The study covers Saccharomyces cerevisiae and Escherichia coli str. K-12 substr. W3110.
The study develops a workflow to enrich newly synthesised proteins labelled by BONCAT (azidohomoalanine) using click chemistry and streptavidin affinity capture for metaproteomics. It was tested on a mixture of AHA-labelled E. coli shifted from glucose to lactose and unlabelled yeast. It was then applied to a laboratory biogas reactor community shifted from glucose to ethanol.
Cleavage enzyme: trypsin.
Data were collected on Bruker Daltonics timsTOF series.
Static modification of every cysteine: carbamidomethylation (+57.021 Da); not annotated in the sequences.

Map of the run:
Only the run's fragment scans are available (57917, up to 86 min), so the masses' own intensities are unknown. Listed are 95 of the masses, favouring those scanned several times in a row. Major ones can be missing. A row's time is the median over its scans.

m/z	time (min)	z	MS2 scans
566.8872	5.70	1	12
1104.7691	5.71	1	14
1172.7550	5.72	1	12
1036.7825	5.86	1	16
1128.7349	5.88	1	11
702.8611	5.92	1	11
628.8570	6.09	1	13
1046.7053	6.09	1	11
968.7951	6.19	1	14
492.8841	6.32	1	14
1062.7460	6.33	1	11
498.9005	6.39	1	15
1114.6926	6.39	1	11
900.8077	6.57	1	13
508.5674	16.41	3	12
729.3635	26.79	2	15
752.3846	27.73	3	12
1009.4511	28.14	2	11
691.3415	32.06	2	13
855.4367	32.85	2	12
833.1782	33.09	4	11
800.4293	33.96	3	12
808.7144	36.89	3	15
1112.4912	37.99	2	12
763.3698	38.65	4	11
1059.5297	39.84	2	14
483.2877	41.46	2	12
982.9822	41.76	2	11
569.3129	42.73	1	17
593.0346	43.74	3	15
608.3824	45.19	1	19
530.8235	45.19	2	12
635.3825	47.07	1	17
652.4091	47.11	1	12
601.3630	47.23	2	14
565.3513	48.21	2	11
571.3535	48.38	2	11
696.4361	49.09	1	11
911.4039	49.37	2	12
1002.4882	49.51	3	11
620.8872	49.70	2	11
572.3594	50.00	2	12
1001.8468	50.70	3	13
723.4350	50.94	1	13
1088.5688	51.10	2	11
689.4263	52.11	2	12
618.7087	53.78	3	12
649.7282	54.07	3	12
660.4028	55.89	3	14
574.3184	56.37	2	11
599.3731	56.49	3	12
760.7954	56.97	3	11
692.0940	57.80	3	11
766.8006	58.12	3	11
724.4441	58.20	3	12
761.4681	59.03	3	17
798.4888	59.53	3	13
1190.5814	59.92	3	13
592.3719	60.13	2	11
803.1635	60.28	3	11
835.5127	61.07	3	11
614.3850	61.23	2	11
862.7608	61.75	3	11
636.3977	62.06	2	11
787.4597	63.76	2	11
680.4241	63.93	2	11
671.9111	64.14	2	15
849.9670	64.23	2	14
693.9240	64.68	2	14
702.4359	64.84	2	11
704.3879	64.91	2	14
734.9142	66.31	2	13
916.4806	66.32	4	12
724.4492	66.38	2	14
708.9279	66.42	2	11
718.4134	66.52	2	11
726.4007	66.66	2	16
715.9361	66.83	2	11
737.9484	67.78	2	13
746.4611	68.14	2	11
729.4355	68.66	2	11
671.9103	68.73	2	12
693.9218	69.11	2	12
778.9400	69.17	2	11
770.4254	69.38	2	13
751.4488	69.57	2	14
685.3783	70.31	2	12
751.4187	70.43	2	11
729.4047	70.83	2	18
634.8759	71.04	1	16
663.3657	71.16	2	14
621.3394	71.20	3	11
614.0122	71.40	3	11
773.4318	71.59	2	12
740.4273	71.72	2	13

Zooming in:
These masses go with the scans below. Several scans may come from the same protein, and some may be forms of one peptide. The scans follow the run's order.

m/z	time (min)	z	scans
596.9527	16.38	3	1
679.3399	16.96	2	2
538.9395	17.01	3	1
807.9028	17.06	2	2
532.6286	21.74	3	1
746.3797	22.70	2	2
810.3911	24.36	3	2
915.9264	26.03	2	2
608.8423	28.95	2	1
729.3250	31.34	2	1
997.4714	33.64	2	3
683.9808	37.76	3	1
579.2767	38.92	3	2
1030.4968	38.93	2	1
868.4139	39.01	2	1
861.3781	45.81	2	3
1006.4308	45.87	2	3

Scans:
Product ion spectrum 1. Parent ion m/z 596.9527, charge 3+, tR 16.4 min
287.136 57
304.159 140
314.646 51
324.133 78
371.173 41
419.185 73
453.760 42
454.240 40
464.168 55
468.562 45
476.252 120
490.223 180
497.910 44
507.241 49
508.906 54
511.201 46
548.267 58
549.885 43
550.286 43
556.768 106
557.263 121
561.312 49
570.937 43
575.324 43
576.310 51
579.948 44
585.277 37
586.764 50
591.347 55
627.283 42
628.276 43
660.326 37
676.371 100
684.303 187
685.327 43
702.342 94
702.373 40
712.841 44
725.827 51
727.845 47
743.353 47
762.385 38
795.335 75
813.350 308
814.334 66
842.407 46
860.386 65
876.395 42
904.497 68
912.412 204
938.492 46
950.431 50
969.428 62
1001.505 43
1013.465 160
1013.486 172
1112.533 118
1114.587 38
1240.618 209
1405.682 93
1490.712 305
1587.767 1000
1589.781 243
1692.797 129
Match: SNPSYKVTVEGHADER (prob. 99%)
From: Peptidoglycan-associated lipoprotein (pal, P0A913)
Ion assignments:
287.136 57 = y2-NH3
304.159 140 = y2
314.646 51 = ?
324.133 78 = ?
371.173 41 = ?
419.185 73 = y3
453.760 42 = ?
454.240 40 = ?
464.168 55 = ?
468.562 45 = ?
476.252 120 = internal PSYK
490.223 180 = y4
497.910 44 = ?
507.241 49 = y9++
508.906 54 = ?
511.201 46 = ?
548.267 58 = ?
549.885 43 = ?
550.286 43 = ?
556.768 106 = y10++
557.263 121 = ?
561.312 49 = ?
570.937 43 = ?
575.324 43 = ?
576.310 51 = ?
579.948 44 = ?
585.277 37 = ?
586.764 50 = ?
591.347 55 = ?
627.283 42 = y5
628.276 43 = ?
660.326 37 = ?
676.371 100 = ?
684.303 187 = y6
685.327 43 = ?
702.342 94 = y12++
702.373 40 = ?
712.841 44 = ?
725.827 51 = ?
727.845 47 = ?
743.353 47 = b14++
762.385 38 = ?
795.335 75 = y7-H2O
813.350 308 = y7
814.334 66 = ?
842.407 46 = y15-H2O++
860.386 65 = ?
876.395 42 = ?
904.497 68 = ?
912.412 204 = y8
938.492 46 = ?
950.431 50 = ?
969.428 62 = ?
1001.505 43 = ?
1013.465 160 = y9
1013.486 172 = ?
1112.533 118 = y10
1114.587 38 = ?
1240.618 209 = y11
1405.682 93 = ?
1490.712 305 = y13
1587.767 1000 = y14
1589.781 243 = ?
1692.797 129 = ?

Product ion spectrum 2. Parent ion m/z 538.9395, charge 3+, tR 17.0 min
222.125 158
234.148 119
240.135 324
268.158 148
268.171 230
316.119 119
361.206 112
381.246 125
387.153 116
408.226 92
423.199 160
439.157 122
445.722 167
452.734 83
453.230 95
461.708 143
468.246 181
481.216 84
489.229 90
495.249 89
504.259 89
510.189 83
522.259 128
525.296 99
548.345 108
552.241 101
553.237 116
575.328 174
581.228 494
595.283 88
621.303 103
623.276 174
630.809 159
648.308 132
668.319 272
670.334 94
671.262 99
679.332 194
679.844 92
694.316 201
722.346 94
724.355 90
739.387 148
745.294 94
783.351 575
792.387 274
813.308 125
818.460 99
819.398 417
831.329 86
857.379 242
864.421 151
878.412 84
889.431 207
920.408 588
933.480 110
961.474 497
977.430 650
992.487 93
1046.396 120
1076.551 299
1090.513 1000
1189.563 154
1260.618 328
Match: EKPAVLGHDEAAYSK (prob. 99%)
From: Peptidoglycan-associated lipoprotein (pal, P0A913)
Ion assignments:
222.125 158 = ?
234.148 119 = y2
240.135 324 = b2-H2O
268.158 148 = ?
268.171 230 = ?
316.119 119 = ?
361.206 112 = ?
381.246 125 = internal PAVL
387.153 116 = ?
408.226 92 = b4-H2O
423.199 160 = internal LGHD
439.157 122 = internal GHDE
445.722 167 = ?
452.734 83 = ?
453.230 95 = y13+++
461.708 143 = ?
468.246 181 = y4
481.216 84 = ?
489.229 90 = y9++
495.249 89 = ?
504.259 89 = ?
510.189 83 = ?
522.259 128 = y5-NH3
525.296 99 = b5
548.345 108 = ?
552.241 101 = ?
553.237 116 = ?
575.328 174 = internal PAVLGH
581.228 494 = ?
595.283 88 = ?
621.303 103 = ?
623.276 174 = ?
630.809 159 = y12++
648.308 132 = ?
668.319 272 = y6
670.334 94 = y13-H2O++
671.262 99 = ?
679.332 194 = y13++
679.844 92 = ?
694.316 201 = ?
722.346 94 = ?
724.355 90 = ?
739.387 148 = ?
745.294 94 = ?
783.351 575 = y7
792.387 274 = ?
813.308 125 = ?
818.460 99 = ?
819.398 417 = ?
831.329 86 = ?
857.379 242 = ?
864.421 151 = ?
878.412 84 = ?
889.431 207 = ?
920.408 588 = y8
933.480 110 = ?
961.474 497 = ?
977.430 650 = y9
992.487 93 = ?
1046.396 120 = ?
1076.551 299 = b10
1090.513 1000 = y10
1189.563 154 = y11
1260.618 328 = y12

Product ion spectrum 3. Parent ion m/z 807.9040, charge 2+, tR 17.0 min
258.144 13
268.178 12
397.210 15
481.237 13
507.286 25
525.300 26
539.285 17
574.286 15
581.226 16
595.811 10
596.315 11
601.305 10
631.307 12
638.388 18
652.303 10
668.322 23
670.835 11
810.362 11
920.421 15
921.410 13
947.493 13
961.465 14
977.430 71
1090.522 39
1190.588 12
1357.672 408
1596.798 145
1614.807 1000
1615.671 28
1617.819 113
The same neutral mass as scan 2, in a different charge state and at about the same time. The peaks in common include scan 2's b5, y6, y8, y9 and y10.
Match: EKPAVLGHDEAAYSK (prob. 99%)
From: Peptidoglycan-associated lipoprotein (pal, P0A913)
Ion assignments:
258.144 13 = b2
268.178 12 = ?
397.210 15 = y3
481.237 13 = ?
507.286 25 = b5-H2O
525.300 26 = b5
539.285 17 = y5
574.286 15 = b11++
581.226 16 = ?
595.811 10 = ?
596.315 11 = ?
601.305 10 = b12-NH3++
631.307 12 = ?
638.388 18 = b6
652.303 10 = ?
668.322 23 = y6
670.835 11 = y13-NH3++
810.362 11 = ?
920.421 15 = y8
921.410 13 = ?
947.493 13 = b9
961.465 14 = ?
977.430 71 = y9
1090.522 39 = y10
1190.588 12 = ?
1357.672 408 = y13
1596.798 145 = ?
1614.807 1000 = p
1615.671 28 = ?
1617.819 113 = ?

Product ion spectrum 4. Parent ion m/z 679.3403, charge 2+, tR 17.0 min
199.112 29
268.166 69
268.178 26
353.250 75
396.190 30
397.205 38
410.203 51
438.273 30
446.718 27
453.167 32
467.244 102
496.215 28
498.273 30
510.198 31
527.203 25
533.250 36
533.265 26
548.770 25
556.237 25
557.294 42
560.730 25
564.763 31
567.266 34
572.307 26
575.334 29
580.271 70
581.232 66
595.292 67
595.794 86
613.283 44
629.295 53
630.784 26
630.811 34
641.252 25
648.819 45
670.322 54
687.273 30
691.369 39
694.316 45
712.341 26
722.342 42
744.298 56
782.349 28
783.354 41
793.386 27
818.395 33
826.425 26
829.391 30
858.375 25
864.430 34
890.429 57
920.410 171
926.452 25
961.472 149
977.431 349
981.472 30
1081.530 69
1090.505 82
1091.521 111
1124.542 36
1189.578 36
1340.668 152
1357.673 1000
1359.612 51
Compared with scan 3, the neutral mass is about 257.13 Da lighter. Shared peaks include scan 3's y3, y8, y9 and y10. Moved by the same mass: that scan's b5 to 268.17 (b3 here).
Match: PAVLGHDEAAYSK (prob. 99%)
From: Peptidoglycan-associated lipoprotein (pal, P0A913)
Ion assignments:
199.112 29 = ?
268.166 69 = b3
268.178 26 = ?
353.250 75 = ?
396.190 30 = ?
397.205 38 = y3
410.203 51 = b8++
438.273 30 = b5
446.718 27 = ?
453.167 32 = ?
467.244 102 = ?
496.215 28 = ?
498.273 30 = ?
510.198 31 = ?
527.203 25 = ?
533.250 36 = ?
533.265 26 = ?
548.770 25 = ?
556.237 25 = ?
557.294 42 = ?
560.730 25 = ?
564.763 31 = ?
567.266 34 = ?
572.307 26 = ?
575.334 29 = b6
580.271 70 = ?
581.232 66 = ?
595.292 67 = y11++
595.794 86 = y11++ isotope
613.283 44 = ?
629.295 53 = ?
630.784 26 = ?
630.811 34 = y12++
641.252 25 = ?
648.819 45 = ?
670.322 54 = p-H2O++
687.273 30 = ?
691.369 39 = ?
694.316 45 = ?
712.341 26 = ?
722.342 42 = ?
744.298 56 = ?
782.349 28 = ?
783.354 41 = y7
793.386 27 = ?
818.395 33 = ?
826.425 26 = ?
829.391 30 = ?
858.375 25 = ?
864.430 34 = ?
890.429 57 = b9
920.410 171 = y8
926.452 25 = ?
961.472 149 = b10
977.431 349 = y9
981.472 30 = ?
1081.530 69 = ?
1090.505 82 = y10
1091.521 111 = ?
1124.542 36 = b11
1189.578 36 = y11
1340.668 152 = ?
1357.673 1000 = p
1359.612 51 = ?

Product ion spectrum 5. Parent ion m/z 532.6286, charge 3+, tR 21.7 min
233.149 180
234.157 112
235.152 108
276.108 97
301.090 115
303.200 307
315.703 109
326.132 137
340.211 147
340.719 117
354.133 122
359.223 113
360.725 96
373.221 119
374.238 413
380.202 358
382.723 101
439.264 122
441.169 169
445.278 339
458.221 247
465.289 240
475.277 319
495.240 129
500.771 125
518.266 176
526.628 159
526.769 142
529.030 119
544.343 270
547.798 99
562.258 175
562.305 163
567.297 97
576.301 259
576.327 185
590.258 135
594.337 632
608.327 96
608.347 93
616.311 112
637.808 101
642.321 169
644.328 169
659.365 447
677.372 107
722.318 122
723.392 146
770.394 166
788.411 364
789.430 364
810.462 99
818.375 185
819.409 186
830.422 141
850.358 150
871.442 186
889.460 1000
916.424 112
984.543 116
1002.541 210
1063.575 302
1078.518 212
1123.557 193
Match: HGGKITLTEDVAAGVK (prob. 99%)
From: Ornithine carbamoyltransferase subunit F (argF, P06960)
Ion assignments:
233.149 180 = ?
234.157 112 = ?
235.152 108 = ?
276.108 97 = ?
301.090 115 = ?
303.200 307 = y3
315.703 109 = ?
326.132 137 = ?
340.211 147 = ?
340.719 117 = ?
354.133 122 = ?
359.223 113 = ?
360.725 96 = ?
373.221 119 = ?
374.238 413 = y4
380.202 358 = b4
382.723 101 = ?
439.264 122 = ?
441.169 169 = ?
445.278 339 = y5
458.221 247 = ?
465.289 240 = ?
475.277 319 = b5-H2O
495.240 129 = ?
500.771 125 = ?
518.266 176 = ?
526.628 159 = p-H2O+++
526.769 142 = b10++
529.030 119 = ?
544.343 270 = y6
547.798 99 = ?
562.258 175 = ?
562.305 163 = ?
567.297 97 = b11-H2O++
576.301 259 = b11++
576.327 185 = b6-H2O
590.258 135 = ?
594.337 632 = b6
608.327 96 = ?
608.347 93 = ?
616.311 112 = ?
637.808 101 = ?
642.321 169 = ?
644.328 169 = ?
659.365 447 = y7
677.372 107 = ?
722.318 122 = ?
723.392 146 = ?
770.394 166 = y8-H2O
788.411 364 = y8
789.430 364 = ?
810.462 99 = ?
818.375 185 = ?
819.409 186 = ?
830.422 141 = ?
850.358 150 = ?
871.442 186 = y9-H2O
889.460 1000 = y9
916.424 112 = ?
984.543 116 = ?
1002.541 210 = y10
1063.575 302 = ?
1078.518 212 = ?
1123.557 193 = ?

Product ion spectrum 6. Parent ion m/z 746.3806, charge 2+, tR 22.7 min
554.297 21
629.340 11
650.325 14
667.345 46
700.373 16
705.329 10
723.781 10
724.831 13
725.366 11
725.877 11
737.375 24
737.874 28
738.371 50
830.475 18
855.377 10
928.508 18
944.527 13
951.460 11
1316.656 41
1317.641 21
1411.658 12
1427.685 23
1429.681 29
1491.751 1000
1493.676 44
Match: GTPEYNISLGERR (prob. 90%)
From: Peptidoglycan-associated lipoprotein (pal, P0A913)
Ion assignments:
554.297 21 = y9++
629.340 11 = ?
650.325 14 = ?
667.345 46 = y11++
700.373 16 = y6-NH3
705.329 10 = ?
723.781 10 = ?
724.831 13 = ?
725.366 11 = ?
725.877 11 = ?
737.375 24 = p-H2O++
737.874 28 = p-H2O++ isotope
738.371 50 = ?
830.475 18 = y7
855.377 10 = ?
928.508 18 = ?
944.527 13 = y8
951.460 11 = ?
1316.656 41 = y11-NH3
1317.641 21 = b12
1411.658 12 = ?
1427.685 23 = ?
1429.681 29 = ?
1491.751 1000 = p
1493.676 44 = ?

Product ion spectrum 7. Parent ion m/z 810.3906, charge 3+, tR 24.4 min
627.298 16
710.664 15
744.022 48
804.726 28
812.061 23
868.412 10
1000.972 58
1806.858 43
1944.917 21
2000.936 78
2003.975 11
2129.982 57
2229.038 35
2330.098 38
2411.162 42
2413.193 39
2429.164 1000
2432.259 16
Match: VTVEGHADERGTPEYNISLGER (prob. 90%)
From: Peptidoglycan-associated lipoprotein (pal, P0A913)
Ion assignments:
627.298 16 = ?
710.664 15 = y19+++
744.022 48 = ?
804.726 28 = ?
812.061 23 = ?
868.412 10 = y15++
1000.972 58 = y18++
1806.858 43 = y16
1944.917 21 = ?
2000.936 78 = y18
2003.975 11 = ?
2129.982 57 = y19
2229.038 35 = y20
2330.098 38 = y21
2411.162 42 = ?
2413.193 39 = ?
2429.164 1000 = p
2432.259 16 = ?

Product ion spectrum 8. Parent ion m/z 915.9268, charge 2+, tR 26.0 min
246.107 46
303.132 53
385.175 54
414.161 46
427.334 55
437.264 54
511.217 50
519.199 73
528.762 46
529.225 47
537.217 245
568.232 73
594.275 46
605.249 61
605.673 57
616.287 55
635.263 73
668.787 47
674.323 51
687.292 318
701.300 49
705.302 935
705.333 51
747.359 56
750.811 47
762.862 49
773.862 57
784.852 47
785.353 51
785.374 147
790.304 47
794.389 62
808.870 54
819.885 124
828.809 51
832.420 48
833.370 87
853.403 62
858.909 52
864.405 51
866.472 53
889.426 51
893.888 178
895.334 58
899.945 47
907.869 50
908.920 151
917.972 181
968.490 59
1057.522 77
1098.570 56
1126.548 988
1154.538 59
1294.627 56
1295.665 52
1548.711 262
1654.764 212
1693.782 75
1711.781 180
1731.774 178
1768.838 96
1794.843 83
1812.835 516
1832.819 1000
Match: YVLTGRYDSAPATDGSGT (prob. 80%)
From: Streptavidin (P22629, Streptomyces avidinii), a common contaminant, if the peptide is right
Ion assignments:
246.107 46 = y3-H2O
303.132 53 = y4-H2O
385.175 54 = ?
414.161 46 = ?
427.334 55 = ?
437.264 54 = ?
511.217 50 = ?
519.199 73 = y6-H2O
528.762 46 = ?
529.225 47 = internal PATDGS
537.217 245 = y6
568.232 73 = ?
594.275 46 = ?
605.249 61 = ?
605.673 57 = ?
616.287 55 = ?
635.263 73 = ?
668.787 47 = y14-H2O++
674.323 51 = ?
687.292 318 = y8-H2O
701.300 49 = ?
705.302 935 = y8
705.333 51 = ?
747.359 56 = b14-NH3++
750.811 47 = ?
762.862 49 = ?
773.862 57 = ?
784.852 47 = y16++
785.353 51 = y16++ isotope
785.374 147 = ?
790.304 47 = ?
794.389 62 = ?
808.870 54 = ?
819.885 124 = ?
828.809 51 = ?
832.420 48 = ?
833.370 87 = ?
853.403 62 = ?
858.909 52 = ?
864.405 51 = ?
866.472 53 = ?
889.426 51 = ?
893.888 178 = ?
895.334 58 = ?
899.945 47 = ?
907.869 50 = ?
908.920 151 = ?
917.972 181 = ?
968.490 59 = b8
1057.522 77 = ?
1098.570 56 = ?
1126.548 988 = b10
1154.538 59 = ?
1294.627 56 = b12
1295.665 52 = ?
1548.711 262 = ?
1654.764 212 = b16
1693.782 75 = b17-H2O
1711.781 180 = b17
1731.774 178 = ?
1768.838 96 = ?
1794.843 83 = ?
1812.835 516 = ?
1832.819 1000 = ?

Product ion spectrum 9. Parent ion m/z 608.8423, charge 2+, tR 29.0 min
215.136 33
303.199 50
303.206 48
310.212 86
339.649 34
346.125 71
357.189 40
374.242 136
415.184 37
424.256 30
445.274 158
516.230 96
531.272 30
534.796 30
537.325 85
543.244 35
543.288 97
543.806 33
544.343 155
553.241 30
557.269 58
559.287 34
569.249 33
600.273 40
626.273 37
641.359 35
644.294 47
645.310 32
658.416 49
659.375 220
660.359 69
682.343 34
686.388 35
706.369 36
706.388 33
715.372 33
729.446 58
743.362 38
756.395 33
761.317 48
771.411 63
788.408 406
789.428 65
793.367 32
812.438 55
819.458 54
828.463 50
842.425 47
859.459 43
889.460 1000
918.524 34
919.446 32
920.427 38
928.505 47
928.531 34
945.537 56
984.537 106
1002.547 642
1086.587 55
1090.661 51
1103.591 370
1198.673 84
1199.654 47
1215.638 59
Against scan 5, this peptide measures about 379.19 Da lighter. The peaks in common include scan 5's y3, y4, y5, y6, y7, y8, y9 and y10. Moved by the same mass: scan 5's b6 to 215.14 (b2 here).
Match: ITLTEDVAAGVK (prob. 99%)
From: Ornithine carbamoyltransferase subunit F (argF, P06960)
Ion assignments:
215.136 33 = b2
303.199 50 = ?
303.206 48 = y3
310.212 86 = b3-H2O
339.649 34 = ?
346.125 71 = internal TED
357.189 40 = ?
374.242 136 = y4
415.184 37 = internal EDVA
424.256 30 = ?
445.274 158 = y5
516.230 96 = ?
531.272 30 = ?
534.796 30 = ?
537.325 85 = ?
543.244 35 = ?
543.288 97 = y11-H2O++
543.806 33 = ?
544.343 155 = y6
553.241 30 = ?
557.269 58 = ?
559.287 34 = ?
569.249 33 = ?
600.273 40 = ?
626.273 37 = ?
641.359 35 = y7-H2O
644.294 47 = ?
645.310 32 = ?
658.416 49 = ?
659.375 220 = y7
660.359 69 = ?
682.343 34 = ?
686.388 35 = ?
706.369 36 = ?
706.388 33 = ?
715.372 33 = ?
729.446 58 = ?
743.362 38 = ?
756.395 33 = ?
761.317 48 = ?
771.411 63 = ?
788.408 406 = y8
789.428 65 = ?
793.367 32 = ?
812.438 55 = ?
819.458 54 = ?
828.463 50 = ?
842.425 47 = ?
859.459 43 = ?
889.460 1000 = y9
918.524 34 = ?
919.446 32 = ?
920.427 38 = ?
928.505 47 = ?
928.531 34 = ?
945.537 56 = ?
984.537 106 = y10-H2O
1002.547 642 = y10
1086.587 55 = y11-NH3
1090.661 51 = ?
1103.591 370 = y11
1198.673 84 = ?
1199.654 47 = ?
1215.638 59 = ?

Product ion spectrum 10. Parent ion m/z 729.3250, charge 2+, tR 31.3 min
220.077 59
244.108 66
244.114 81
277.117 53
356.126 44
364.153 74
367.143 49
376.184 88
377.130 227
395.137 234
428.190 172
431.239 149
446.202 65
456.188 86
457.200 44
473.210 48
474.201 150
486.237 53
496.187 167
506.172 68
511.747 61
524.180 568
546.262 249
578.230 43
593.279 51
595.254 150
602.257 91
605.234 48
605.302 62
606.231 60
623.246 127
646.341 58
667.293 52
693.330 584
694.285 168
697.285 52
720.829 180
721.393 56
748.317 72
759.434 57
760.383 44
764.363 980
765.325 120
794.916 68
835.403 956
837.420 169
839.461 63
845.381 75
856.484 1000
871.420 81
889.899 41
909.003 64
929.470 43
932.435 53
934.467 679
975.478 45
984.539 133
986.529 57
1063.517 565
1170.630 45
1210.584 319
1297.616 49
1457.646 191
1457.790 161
Match: CSFEVAAFDQGAR (prob. 99%)
From: Ornithine carbamoyltransferase subunit F (argF, P06960)
Ion assignments:
220.077 59 = a2
244.108 66 = ?
244.114 81 = ?
277.117 53 = internal FE
356.126 44 = ?
364.153 74 = internal SFE
367.143 49 = a3
376.184 88 = internal FEV
377.130 227 = b3-H2O
395.137 234 = b3
428.190 172 = ?
431.239 149 = y4
446.202 65 = ?
456.188 86 = ?
457.200 44 = ?
473.210 48 = ?
474.201 150 = ?
486.237 53 = ?
496.187 167 = a4
506.172 68 = b4-H2O
511.747 61 = ?
524.180 568 = b4
546.262 249 = y5
578.230 43 = ?
593.279 51 = ?
595.254 150 = a5
602.257 91 = ?
605.234 48 = b5-H2O
605.302 62 = ?
606.231 60 = ?
623.246 127 = b5
646.341 58 = ?
667.293 52 = ?
693.330 584 = y6
694.285 168 = b6
697.285 52 = ?
720.829 180 = ?
721.393 56 = ?
748.317 72 = ?
759.434 57 = ?
760.383 44 = ?
764.363 980 = y7
765.325 120 = b7
794.916 68 = ?
835.403 956 = y8
837.420 169 = ?
839.461 63 = ?
845.381 75 = ?
856.484 1000 = ?
871.420 81 = ?
889.899 41 = ?
909.003 64 = ?
929.470 43 = ?
932.435 53 = ?
934.467 679 = y9
975.478 45 = ?
984.539 133 = ?
986.529 57 = ?
1063.517 565 = y10
1170.630 45 = ?
1210.584 319 = y11
1297.616 49 = y12
1457.646 191 = p
1457.790 161 = ?

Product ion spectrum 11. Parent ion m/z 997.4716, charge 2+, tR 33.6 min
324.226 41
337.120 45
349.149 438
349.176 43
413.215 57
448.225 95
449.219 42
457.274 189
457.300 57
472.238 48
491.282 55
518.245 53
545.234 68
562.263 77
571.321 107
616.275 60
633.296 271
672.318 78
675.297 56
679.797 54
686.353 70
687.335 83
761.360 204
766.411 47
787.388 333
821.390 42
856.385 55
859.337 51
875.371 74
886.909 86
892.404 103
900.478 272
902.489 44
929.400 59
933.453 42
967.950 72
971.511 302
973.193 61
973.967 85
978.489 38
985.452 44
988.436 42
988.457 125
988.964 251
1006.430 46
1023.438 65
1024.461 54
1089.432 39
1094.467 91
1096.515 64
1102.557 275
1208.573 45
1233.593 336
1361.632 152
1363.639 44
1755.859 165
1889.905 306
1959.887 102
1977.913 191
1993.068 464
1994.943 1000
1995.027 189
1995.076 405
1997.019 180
Match: GYQVNAQMMALTDNPNVK (prob. 99%)
From: Ornithine carbamoyltransferase subunit F (argF, P06960)
Ion assignments:
324.226 41 = ?
337.120 45 = ?
349.149 438 = b3
349.176 43 = ?
413.215 57 = internal QVNA
448.225 95 = b4
449.219 42 = ?
457.274 189 = y4
457.300 57 = ?
472.238 48 = ?
491.282 55 = ?
518.245 53 = ?
545.234 68 = b5-NH3
562.263 77 = b5
571.321 107 = y5
616.275 60 = b6-NH3
633.296 271 = b6
672.318 78 = y12-H2O++
675.297 56 = ?
679.797 54 = ?
686.353 70 = y6
687.335 83 = ?
761.360 204 = b7
766.411 47 = ?
787.388 333 = y7
821.390 42 = ?
856.385 55 = ?
859.337 51 = ?
875.371 74 = b8-NH3
886.909 86 = ?
892.404 103 = b8
900.478 272 = y8
902.489 44 = ?
929.400 59 = ?
933.453 42 = ?
967.950 72 = ?
971.511 302 = y9
973.193 61 = ?
973.967 85 = ?
978.489 38 = ?
985.452 44 = ?
988.436 42 = ?
988.457 125 = p-H2O++
988.964 251 = p-NH3++
1006.430 46 = b9-NH3
1023.438 65 = b9
1024.461 54 = ?
1089.432 39 = ?
1094.467 91 = b10
1096.515 64 = ?
1102.557 275 = y10
1208.573 45 = ?
1233.593 336 = y11
1361.632 152 = y12
1363.639 44 = ?
1755.859 165 = y16-H2O
1889.905 306 = ?
1959.887 102 = ?
1977.913 191 = ?
1993.068 464 = ?
1994.943 1000 = ?
1995.027 189 = ?
1995.076 405 = ?
1997.019 180 = ?

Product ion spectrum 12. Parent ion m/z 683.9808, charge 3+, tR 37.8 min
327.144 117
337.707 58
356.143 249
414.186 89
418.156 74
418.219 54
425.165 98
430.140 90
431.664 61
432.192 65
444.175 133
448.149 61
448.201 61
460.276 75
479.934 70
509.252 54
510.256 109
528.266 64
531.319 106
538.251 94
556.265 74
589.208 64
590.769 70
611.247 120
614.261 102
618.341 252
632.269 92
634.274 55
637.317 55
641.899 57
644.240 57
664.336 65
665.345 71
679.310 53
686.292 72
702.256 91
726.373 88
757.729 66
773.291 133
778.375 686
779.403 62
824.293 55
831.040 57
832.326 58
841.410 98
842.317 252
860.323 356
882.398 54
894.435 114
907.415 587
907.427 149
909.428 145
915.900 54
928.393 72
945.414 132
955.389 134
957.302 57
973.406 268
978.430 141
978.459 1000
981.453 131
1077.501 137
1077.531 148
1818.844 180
Match: ACWPEESLVAECSALAEK (prob. 99%)
From: Ornithine carbamoyltransferase subunit F (argF, P06960)
Ion assignments:
327.144 117 = ?
337.707 58 = ?
356.143 249 = internal PEE
414.186 89 = ?
418.156 74 = b3
418.219 54 = ?
425.165 98 = ?
430.140 90 = ?
431.664 61 = ?
432.192 65 = internal CSAL
444.175 133 = ?
448.149 61 = internal AECS
448.201 61 = ?
460.276 75 = y4
479.934 70 = ?
509.252 54 = ?
510.256 109 = ?
528.266 64 = ?
531.319 106 = y5
538.251 94 = ?
556.265 74 = ?
589.208 64 = ?
590.769 70 = ?
611.247 120 = ?
614.261 102 = ?
618.341 252 = y6
632.269 92 = ?
634.274 55 = ?
637.317 55 = ?
641.899 57 = ?
644.240 57 = b5
664.336 65 = ?
665.345 71 = ?
679.310 53 = ?
686.292 72 = ?
702.256 91 = ?
726.373 88 = ?
757.729 66 = ?
773.291 133 = b6
778.375 686 = y7
779.403 62 = ?
824.293 55 = ?
831.040 57 = ?
832.326 58 = a7
841.410 98 = ?
842.317 252 = b7-H2O
860.323 356 = b7
882.398 54 = ?
894.435 114 = ?
907.415 587 = y8
907.427 149 = ?
909.428 145 = ?
915.900 54 = ?
928.393 72 = ?
945.414 132 = a8
955.389 134 = b8-H2O
957.302 57 = ?
973.406 268 = b8
978.430 141 = ?
978.459 1000 = y9
981.453 131 = y17-NH3++
1077.501 137 = ?
1077.531 148 = y10
1818.844 180 = y16

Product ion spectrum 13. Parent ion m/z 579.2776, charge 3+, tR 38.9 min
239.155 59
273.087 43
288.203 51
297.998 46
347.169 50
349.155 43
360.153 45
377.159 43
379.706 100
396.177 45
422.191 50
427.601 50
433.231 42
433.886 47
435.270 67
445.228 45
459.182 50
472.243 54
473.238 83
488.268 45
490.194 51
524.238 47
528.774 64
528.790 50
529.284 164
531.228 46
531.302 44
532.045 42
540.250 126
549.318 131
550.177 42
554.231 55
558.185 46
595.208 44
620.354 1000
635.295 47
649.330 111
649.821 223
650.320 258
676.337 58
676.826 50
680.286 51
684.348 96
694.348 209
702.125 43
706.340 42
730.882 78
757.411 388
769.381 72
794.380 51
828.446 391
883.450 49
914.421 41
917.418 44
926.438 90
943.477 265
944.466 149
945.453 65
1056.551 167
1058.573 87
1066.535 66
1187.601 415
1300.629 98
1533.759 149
Match: SDFAQMLDAHANFLR (prob. 99%)
From: Peptidoglycan-associated lipoprotein (pal, P0A913)
Ion assignments:
239.155 59 = ?
273.087 43 = ?
288.203 51 = y2
297.998 46 = ?
347.169 50 = ?
349.155 43 = ?
360.153 45 = ?
377.159 43 = ?
379.706 100 = ?
396.177 45 = ?
422.191 50 = ?
427.601 50 = ?
433.231 42 = ?
433.886 47 = ?
435.270 67 = y3
445.228 45 = ?
459.182 50 = ?
472.243 54 = y8++
473.238 83 = ?
488.268 45 = ?
490.194 51 = ?
524.238 47 = ?
528.774 64 = ?
528.790 50 = y9++
529.284 164 = ?
531.228 46 = b5-H2O
531.302 44 = y4-H2O
532.045 42 = ?
540.250 126 = ?
549.318 131 = y4
550.177 42 = ?
554.231 55 = ?
558.185 46 = ?
595.208 44 = ?
620.354 1000 = y5
635.295 47 = ?
649.330 111 = y11-H2O++
649.821 223 = y11-NH3++
650.320 258 = y11-NH3++ isotope
676.337 58 = ?
676.826 50 = ?
680.286 51 = ?
684.348 96 = ?
694.348 209 = ?
702.125 43 = ?
706.340 42 = ?
730.882 78 = ?
757.411 388 = y6
769.381 72 = ?
794.380 51 = ?
828.446 391 = y7
883.450 49 = ?
914.421 41 = ?
917.418 44 = ?
926.438 90 = y8-NH3
943.477 265 = y8
944.466 149 = ?
945.453 65 = ?
1056.551 167 = y9
1058.573 87 = ?
1066.535 66 = ?
1187.601 415 = y10
1300.629 98 = ?
1533.759 149 = y13

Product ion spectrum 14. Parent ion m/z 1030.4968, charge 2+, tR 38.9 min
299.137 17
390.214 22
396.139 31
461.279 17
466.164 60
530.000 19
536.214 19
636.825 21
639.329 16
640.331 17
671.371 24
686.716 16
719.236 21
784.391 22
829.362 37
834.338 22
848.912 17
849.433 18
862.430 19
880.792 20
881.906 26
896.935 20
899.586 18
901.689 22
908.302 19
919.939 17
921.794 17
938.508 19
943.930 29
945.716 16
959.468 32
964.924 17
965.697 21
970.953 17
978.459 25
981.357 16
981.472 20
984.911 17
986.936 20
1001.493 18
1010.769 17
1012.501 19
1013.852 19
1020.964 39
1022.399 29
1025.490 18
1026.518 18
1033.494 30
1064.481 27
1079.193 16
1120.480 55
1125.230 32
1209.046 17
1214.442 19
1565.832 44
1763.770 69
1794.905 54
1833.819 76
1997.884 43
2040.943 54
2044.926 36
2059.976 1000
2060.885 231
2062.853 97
Match: LLAPKACWPEESLVAECS (prob. 75%)
From: Ornithine carbamoyltransferase subunit F (argF, P06960), if the peptide is right
Ion assignments:
299.137 17 = ?
390.214 22 = ?
396.139 31 = ?
461.279 17 = ?
466.164 60 = y4
530.000 19 = ?
536.214 19 = ?
636.825 21 = ?
639.329 16 = b11-H2O++
640.331 17 = ?
671.371 24 = ?
686.716 16 = ?
719.236 21 = ?
784.391 22 = ?
829.362 37 = ?
834.338 22 = ?
848.912 17 = ?
849.433 18 = ?
862.430 19 = ?
880.792 20 = ?
881.906 26 = y15++
896.935 20 = ?
899.586 18 = ?
901.689 22 = ?
908.302 19 = ?
919.939 17 = ?
921.794 17 = ?
938.508 19 = ?
943.930 29 = ?
945.716 16 = ?
959.468 32 = ?
964.924 17 = ?
965.697 21 = ?
970.953 17 = ?
978.459 25 = ?
981.357 16 = ?
981.472 20 = ?
984.911 17 = ?
986.936 20 = ?
1001.493 18 = ?
1010.769 17 = ?
1012.501 19 = ?
1013.852 19 = ?
1020.964 39 = ?
1022.399 29 = ?
1025.490 18 = ?
1026.518 18 = ?
1033.494 30 = ?
1064.481 27 = ?
1079.193 16 = ?
1120.480 55 = y10
1125.230 32 = ?
1209.046 17 = ?
1214.442 19 = ?
1565.832 44 = ?
1763.770 69 = ?
1794.905 54 = b16
1833.819 76 = y16
1997.884 43 = ?
2040.943 54 = ?
2044.926 36 = ?
2059.976 1000 = p
2060.885 231 = ?
2062.853 97 = ?

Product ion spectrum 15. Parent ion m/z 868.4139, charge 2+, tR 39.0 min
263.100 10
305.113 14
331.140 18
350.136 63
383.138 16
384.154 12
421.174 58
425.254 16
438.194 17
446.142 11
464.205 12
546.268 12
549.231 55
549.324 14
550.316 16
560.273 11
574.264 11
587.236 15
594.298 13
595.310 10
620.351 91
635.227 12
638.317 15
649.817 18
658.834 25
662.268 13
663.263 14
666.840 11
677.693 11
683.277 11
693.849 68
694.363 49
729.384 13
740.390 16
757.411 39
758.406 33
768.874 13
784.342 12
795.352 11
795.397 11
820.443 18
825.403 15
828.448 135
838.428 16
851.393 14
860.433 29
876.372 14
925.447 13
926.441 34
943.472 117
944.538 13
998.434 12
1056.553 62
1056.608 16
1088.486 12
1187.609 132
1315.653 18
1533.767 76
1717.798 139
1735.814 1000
The same neutral mass as scan 13, in a different charge state and at about the same time. The peaks in common include that scan's y4, y5, y6, y7, y8, y9, y10 and y13.
Match: SDFAQMLDAHANFLR (prob. 99%)
From: Peptidoglycan-associated lipoprotein (pal, P0A913)
Ion assignments:
263.100 10 = ?
305.113 14 = ?
331.140 18 = ?
350.136 63 = b3
383.138 16 = ?
384.154 12 = ?
421.174 58 = b4
425.254 16 = ?
438.194 17 = ?
446.142 11 = ?
464.205 12 = ?
546.268 12 = ?
549.231 55 = b5
549.324 14 = y4
550.316 16 = ?
560.273 11 = ?
574.264 11 = ?
587.236 15 = ?
594.298 13 = y10++
595.310 10 = ?
620.351 91 = y5
635.227 12 = ?
638.317 15 = ?
649.817 18 = y11-NH3++
658.834 25 = ?
662.268 13 = b6-H2O
663.263 14 = ?
666.840 11 = ?
677.693 11 = ?
683.277 11 = ?
693.849 68 = y12++
694.363 49 = ?
729.384 13 = ?
740.390 16 = y6-NH3
757.411 39 = y6
758.406 33 = ?
768.874 13 = ?
784.342 12 = ?
795.352 11 = ?
795.397 11 = ?
820.443 18 = ?
825.403 15 = ?
828.448 135 = y7
838.428 16 = ?
851.393 14 = ?
860.433 29 = ?
876.372 14 = ?
925.447 13 = y8-H2O
926.441 34 = y8-NH3
943.472 117 = y8
944.538 13 = ?
998.434 12 = ?
1056.553 62 = y9
1056.608 16 = ?
1088.486 12 = ?
1187.609 132 = y10
1315.653 18 = y11
1533.767 76 = y13
1717.798 139 = ?
1735.814 1000 = p

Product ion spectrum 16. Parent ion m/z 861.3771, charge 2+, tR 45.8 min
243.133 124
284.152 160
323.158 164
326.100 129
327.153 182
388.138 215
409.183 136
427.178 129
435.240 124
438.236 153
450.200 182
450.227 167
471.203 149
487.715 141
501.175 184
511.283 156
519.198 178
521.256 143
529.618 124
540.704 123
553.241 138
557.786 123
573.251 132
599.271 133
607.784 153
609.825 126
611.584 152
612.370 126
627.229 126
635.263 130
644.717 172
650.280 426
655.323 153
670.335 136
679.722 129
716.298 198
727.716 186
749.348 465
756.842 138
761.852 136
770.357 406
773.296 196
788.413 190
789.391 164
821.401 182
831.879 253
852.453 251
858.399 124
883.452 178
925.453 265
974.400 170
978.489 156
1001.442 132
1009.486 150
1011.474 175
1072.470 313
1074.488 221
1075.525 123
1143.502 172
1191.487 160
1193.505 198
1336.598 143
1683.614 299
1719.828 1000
Compared with scan 12, the neutral mass is about 328.18 Da lighter. The peaks in common include scan 12's b6. Moved by the same mass: scan 12's y7 to 450.20 (y4 here), y9 to 650.28 (y6 here), y10 to 749.35 (y7 here).
Match: ACWPEESLVAECSAL (prob. 80%)
From: Ornithine carbamoyltransferase subunit F (argF, P06960), if the peptide is right
Ion assignments:
243.133 124 = ?
284.152 160 = ?
323.158 164 = ?
326.100 129 = ?
327.153 182 = ?
388.138 215 = ?
409.183 136 = ?
427.178 129 = ?
435.240 124 = ?
438.236 153 = ?
450.200 182 = y4
450.227 167 = ?
471.203 149 = ?
487.715 141 = ?
501.175 184 = ?
511.283 156 = ?
519.198 178 = ?
521.256 143 = ?
529.618 124 = ?
540.704 123 = ?
553.241 138 = ?
557.786 123 = ?
573.251 132 = ?
599.271 133 = ?
607.784 153 = ?
609.825 126 = ?
611.584 152 = ?
612.370 126 = ?
627.229 126 = ?
635.263 130 = ?
644.717 172 = ?
650.280 426 = y6
655.323 153 = ?
670.335 136 = ?
679.722 129 = ?
716.298 198 = ?
727.716 186 = ?
749.348 465 = y7
756.842 138 = ?
761.852 136 = ?
770.357 406 = ?
773.296 196 = b6
788.413 190 = ?
789.391 164 = ?
821.401 182 = ?
831.879 253 = ?
852.453 251 = ?
858.399 124 = ?
883.452 178 = ?
925.453 265 = ?
974.400 170 = ?
978.489 156 = ?
1001.442 132 = ?
1009.486 150 = ?
1011.474 175 = ?
1072.470 313 = b9
1074.488 221 = ?
1075.525 123 = ?
1143.502 172 = b10
1191.487 160 = ?
1193.505 198 = ?
1336.598 143 = ?
1683.614 299 = ?
1719.828 1000 = ?

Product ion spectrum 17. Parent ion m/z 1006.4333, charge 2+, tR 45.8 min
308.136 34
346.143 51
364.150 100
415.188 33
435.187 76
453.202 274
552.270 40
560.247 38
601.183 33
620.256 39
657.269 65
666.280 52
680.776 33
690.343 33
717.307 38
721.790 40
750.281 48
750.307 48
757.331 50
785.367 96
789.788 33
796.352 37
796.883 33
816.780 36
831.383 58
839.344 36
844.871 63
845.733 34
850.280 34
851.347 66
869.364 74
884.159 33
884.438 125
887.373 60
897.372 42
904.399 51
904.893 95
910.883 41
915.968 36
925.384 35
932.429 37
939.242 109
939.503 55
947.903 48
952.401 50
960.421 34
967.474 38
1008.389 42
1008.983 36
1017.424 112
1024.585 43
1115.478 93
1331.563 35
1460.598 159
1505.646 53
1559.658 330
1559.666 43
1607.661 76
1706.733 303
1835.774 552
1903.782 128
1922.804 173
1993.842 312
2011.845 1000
Match: EFDLHGGMEVTDEVFESA (prob. 99%)
From: Ornithine carbamoyltransferase subunit F (argF, P06960)
Ion assignments:
308.136 34 = ?
346.143 51 = ?
364.150 100 = a3
415.188 33 = ?
435.187 76 = y4-H2O
453.202 274 = y4
552.270 40 = y5
560.247 38 = ?
601.183 33 = ?
620.256 39 = ?
657.269 65 = b12-H2O++
666.280 52 = b12++
680.776 33 = ?
690.343 33 = ?
717.307 38 = ?
721.790 40 = b13-H2O++
750.281 48 = ?
750.307 48 = ?
757.331 50 = ?
785.367 96 = ?
789.788 33 = ?
796.352 37 = ?
796.883 33 = ?
816.780 36 = ?
831.383 58 = ?
839.344 36 = ?
844.871 63 = b15-H2O++
845.733 34 = ?
850.280 34 = ?
851.347 66 = ?
869.364 74 = b8-H2O
884.159 33 = ?
884.438 125 = ?
887.373 60 = b8
897.372 42 = y8
904.399 51 = ?
904.893 95 = ?
910.883 41 = ?
915.968 36 = ?
925.384 35 = ?
932.429 37 = ?
939.242 109 = ?
939.503 55 = ?
947.903 48 = ?
952.401 50 = ?
960.421 34 = ?
967.474 38 = ?
1008.389 42 = ?
1008.983 36 = ?
1017.424 112 = ?
1024.585 43 = ?
1115.478 93 = b10
1331.563 35 = b12
1460.598 159 = b13
1505.646 53 = ?
1559.658 330 = ?
1559.666 43 = b14
1607.661 76 = ?
1706.733 303 = b15
1835.774 552 = b16
1903.782 128 = ?
1922.804 173 = b17
1993.842 312 = ?
2011.845 1000 = p

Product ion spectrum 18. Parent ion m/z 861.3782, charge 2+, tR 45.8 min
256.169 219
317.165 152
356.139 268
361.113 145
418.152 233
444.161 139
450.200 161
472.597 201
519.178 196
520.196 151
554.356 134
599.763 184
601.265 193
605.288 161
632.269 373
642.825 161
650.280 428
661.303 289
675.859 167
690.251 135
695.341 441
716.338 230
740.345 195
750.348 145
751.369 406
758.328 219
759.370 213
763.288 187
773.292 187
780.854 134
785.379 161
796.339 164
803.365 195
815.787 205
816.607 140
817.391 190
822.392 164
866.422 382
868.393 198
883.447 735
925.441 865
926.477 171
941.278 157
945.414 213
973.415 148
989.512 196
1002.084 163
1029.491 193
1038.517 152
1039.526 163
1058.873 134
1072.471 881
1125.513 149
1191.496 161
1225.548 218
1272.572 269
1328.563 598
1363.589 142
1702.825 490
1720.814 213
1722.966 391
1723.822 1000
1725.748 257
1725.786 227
Relative to scan 12, this peptide measures about 328.18 Da lighter. Shared peaks include that scan's b3, b6 and b8. Moved by the same mass: scan 12's y7 to 450.20 (y4 here), y9 to 650.28 (y6 here).
Match: ACWPEESLVAECSAL (prob. 75%)
From: Ornithine carbamoyltransferase subunit F (argF, P06960), if the peptide is right
Ion assignments:
256.169 219 = ?
317.165 152 = ?
356.139 268 = ?
361.113 145 = ?
418.152 233 = b3
444.161 139 = ?
450.200 161 = y4
472.597 201 = ?
519.178 196 = ?
520.196 151 = ?
554.356 134 = ?
599.763 184 = ?
601.265 193 = ?
605.288 161 = ?
632.269 373 = y6-H2O
642.825 161 = ?
650.280 428 = y6
661.303 289 = ?
675.859 167 = ?
690.251 135 = ?
695.341 441 = ?
716.338 230 = ?
740.345 195 = ?
750.348 145 = ?
751.369 406 = ?
758.328 219 = ?
759.370 213 = ?
763.288 187 = ?
773.292 187 = b6
780.854 134 = ?
785.379 161 = ?
796.339 164 = ?
803.365 195 = ?
815.787 205 = ?
816.607 140 = ?
817.391 190 = ?
822.392 164 = ?
866.422 382 = ?
868.393 198 = ?
883.447 735 = ?
925.441 865 = ?
926.477 171 = ?
941.278 157 = ?
945.414 213 = a8
973.415 148 = b8
989.512 196 = ?
1002.084 163 = ?
1029.491 193 = ?
1038.517 152 = ?
1039.526 163 = ?
1058.873 134 = ?
1072.471 881 = b9
1125.513 149 = b10-H2O
1191.496 161 = ?
1225.548 218 = ?
1272.572 269 = b11
1328.563 598 = ?
1363.589 142 = ?
1702.825 490 = ?
1720.814 213 = ?
1722.966 391 = ?
1723.822 1000 = ?
1725.748 257 = ?
1725.786 227 = ?

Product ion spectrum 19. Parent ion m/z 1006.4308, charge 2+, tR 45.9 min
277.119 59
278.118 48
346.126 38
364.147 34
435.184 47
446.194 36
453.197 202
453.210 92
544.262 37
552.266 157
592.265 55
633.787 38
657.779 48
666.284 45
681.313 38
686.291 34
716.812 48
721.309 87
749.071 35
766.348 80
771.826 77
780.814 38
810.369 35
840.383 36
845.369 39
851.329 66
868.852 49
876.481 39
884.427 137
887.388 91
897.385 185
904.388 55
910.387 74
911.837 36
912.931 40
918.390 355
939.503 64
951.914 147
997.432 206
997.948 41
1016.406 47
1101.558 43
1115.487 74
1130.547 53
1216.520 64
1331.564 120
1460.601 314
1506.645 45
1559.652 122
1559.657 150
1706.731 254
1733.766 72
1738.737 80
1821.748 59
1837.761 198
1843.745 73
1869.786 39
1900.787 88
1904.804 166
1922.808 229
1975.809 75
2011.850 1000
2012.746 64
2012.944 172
Same precursor as scan 17 and at about the same time. Recurring here: scan 17's b12++, b13, b14, b15, b17, y4, y5 and y8.
Match: EFDLHGGMEVTDEVFESA (prob. 99%)
From: Ornithine carbamoyltransferase subunit F (argF, P06960)
Ion assignments:
277.119 59 = b2
278.118 48 = ?
346.126 38 = internal TDE
364.147 34 = a3
435.184 47 = y4-H2O
446.194 36 = ?
453.197 202 = y4
453.210 92 = ?
544.262 37 = ?
552.266 157 = y5
592.265 55 = ?
633.787 38 = ?
657.779 48 = ?
666.284 45 = b12++
681.313 38 = y6
686.291 34 = ?
716.812 48 = ?
721.309 87 = ?
749.071 35 = ?
766.348 80 = ?
771.826 77 = ?
780.814 38 = ?
810.369 35 = ?
840.383 36 = ?
845.369 39 = ?
851.329 66 = ?
868.852 49 = ?
876.481 39 = ?
884.427 137 = ?
887.388 91 = b8
897.385 185 = y8
904.388 55 = ?
910.387 74 = ?
911.837 36 = ?
912.931 40 = ?
918.390 355 = b16++
939.503 64 = ?
951.914 147 = ?
997.432 206 = p-H2O++
997.948 41 = ?
1016.406 47 = b9
1101.558 43 = ?
1115.487 74 = b10
1130.547 53 = ?
1216.520 64 = b11
1331.564 120 = b12
1460.601 314 = b13
1506.645 45 = ?
1559.652 122 = ?
1559.657 150 = b14
1706.731 254 = b15
1733.766 72 = ?
1738.737 80 = ?
1821.748 59 = ?
1837.761 198 = ?
1843.745 73 = ?
1869.786 39 = ?
1900.787 88 = ?
1904.804 166 = b17-H2O
1922.808 229 = b17
1975.809 75 = ?
2011.850 1000 = p
2012.746 64 = ?
2012.944 172 = ?

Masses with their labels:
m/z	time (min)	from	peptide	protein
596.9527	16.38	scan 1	SNPSYKVTVEGHADER	pal
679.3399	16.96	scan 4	PAVLGHDEAAYSK	pal
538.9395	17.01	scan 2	EKPAVLGHDEAAYSK	pal
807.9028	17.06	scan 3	EKPAVLGHDEAAYSK	pal
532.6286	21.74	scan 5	HGGKITLTEDVAAGVK	argF
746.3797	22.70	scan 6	GTPEYNISLGERR	pal
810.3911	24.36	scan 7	VTVEGHADERGTPEYNISLGER	pal
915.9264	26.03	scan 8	YVLTGRYDSAPATDGSGT (uncertain)	Streptavidin (P22629) of Streptomyces avidinii, a contaminant, if the peptide is right
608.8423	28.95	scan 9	ITLTEDVAAGVK	argF
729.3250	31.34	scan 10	CSFEVAAFDQGAR	argF
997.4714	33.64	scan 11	GYQVNAQMMALTDNPNVK	argF
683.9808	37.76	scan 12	ACWPEESLVAECSALAEK	argF
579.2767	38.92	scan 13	SDFAQMLDAHANFLR	pal
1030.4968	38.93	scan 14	LLAPKACWPEESLVAECS (uncertain)	argF, if the peptide is right
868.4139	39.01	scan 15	SDFAQMLDAHANFLR	pal
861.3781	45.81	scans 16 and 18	ACWPEESLVAECSAL (uncertain)	argF, if the peptide is right
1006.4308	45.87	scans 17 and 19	EFDLHGGMEVTDEVFESA	argF

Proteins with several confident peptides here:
- Scans 1, 2, 3, 4, 6, 7, 13 and 15: 6 peptides of Peptidoglycan-associated lipoprotein (pal, P0A913). These scans cover residues 82-125 and 151-165 of its 173 residues.
- Scans 5, 9, 10, 11, 12, 17 and 19: 6 peptides of Ornithine carbamoyltransferase subunit F (argF, P06960). These scans cover residues 61-73, 191-224, 253-270 and 292-309 of its 334 residues. Scans 14, 16 and 18 may belong here too.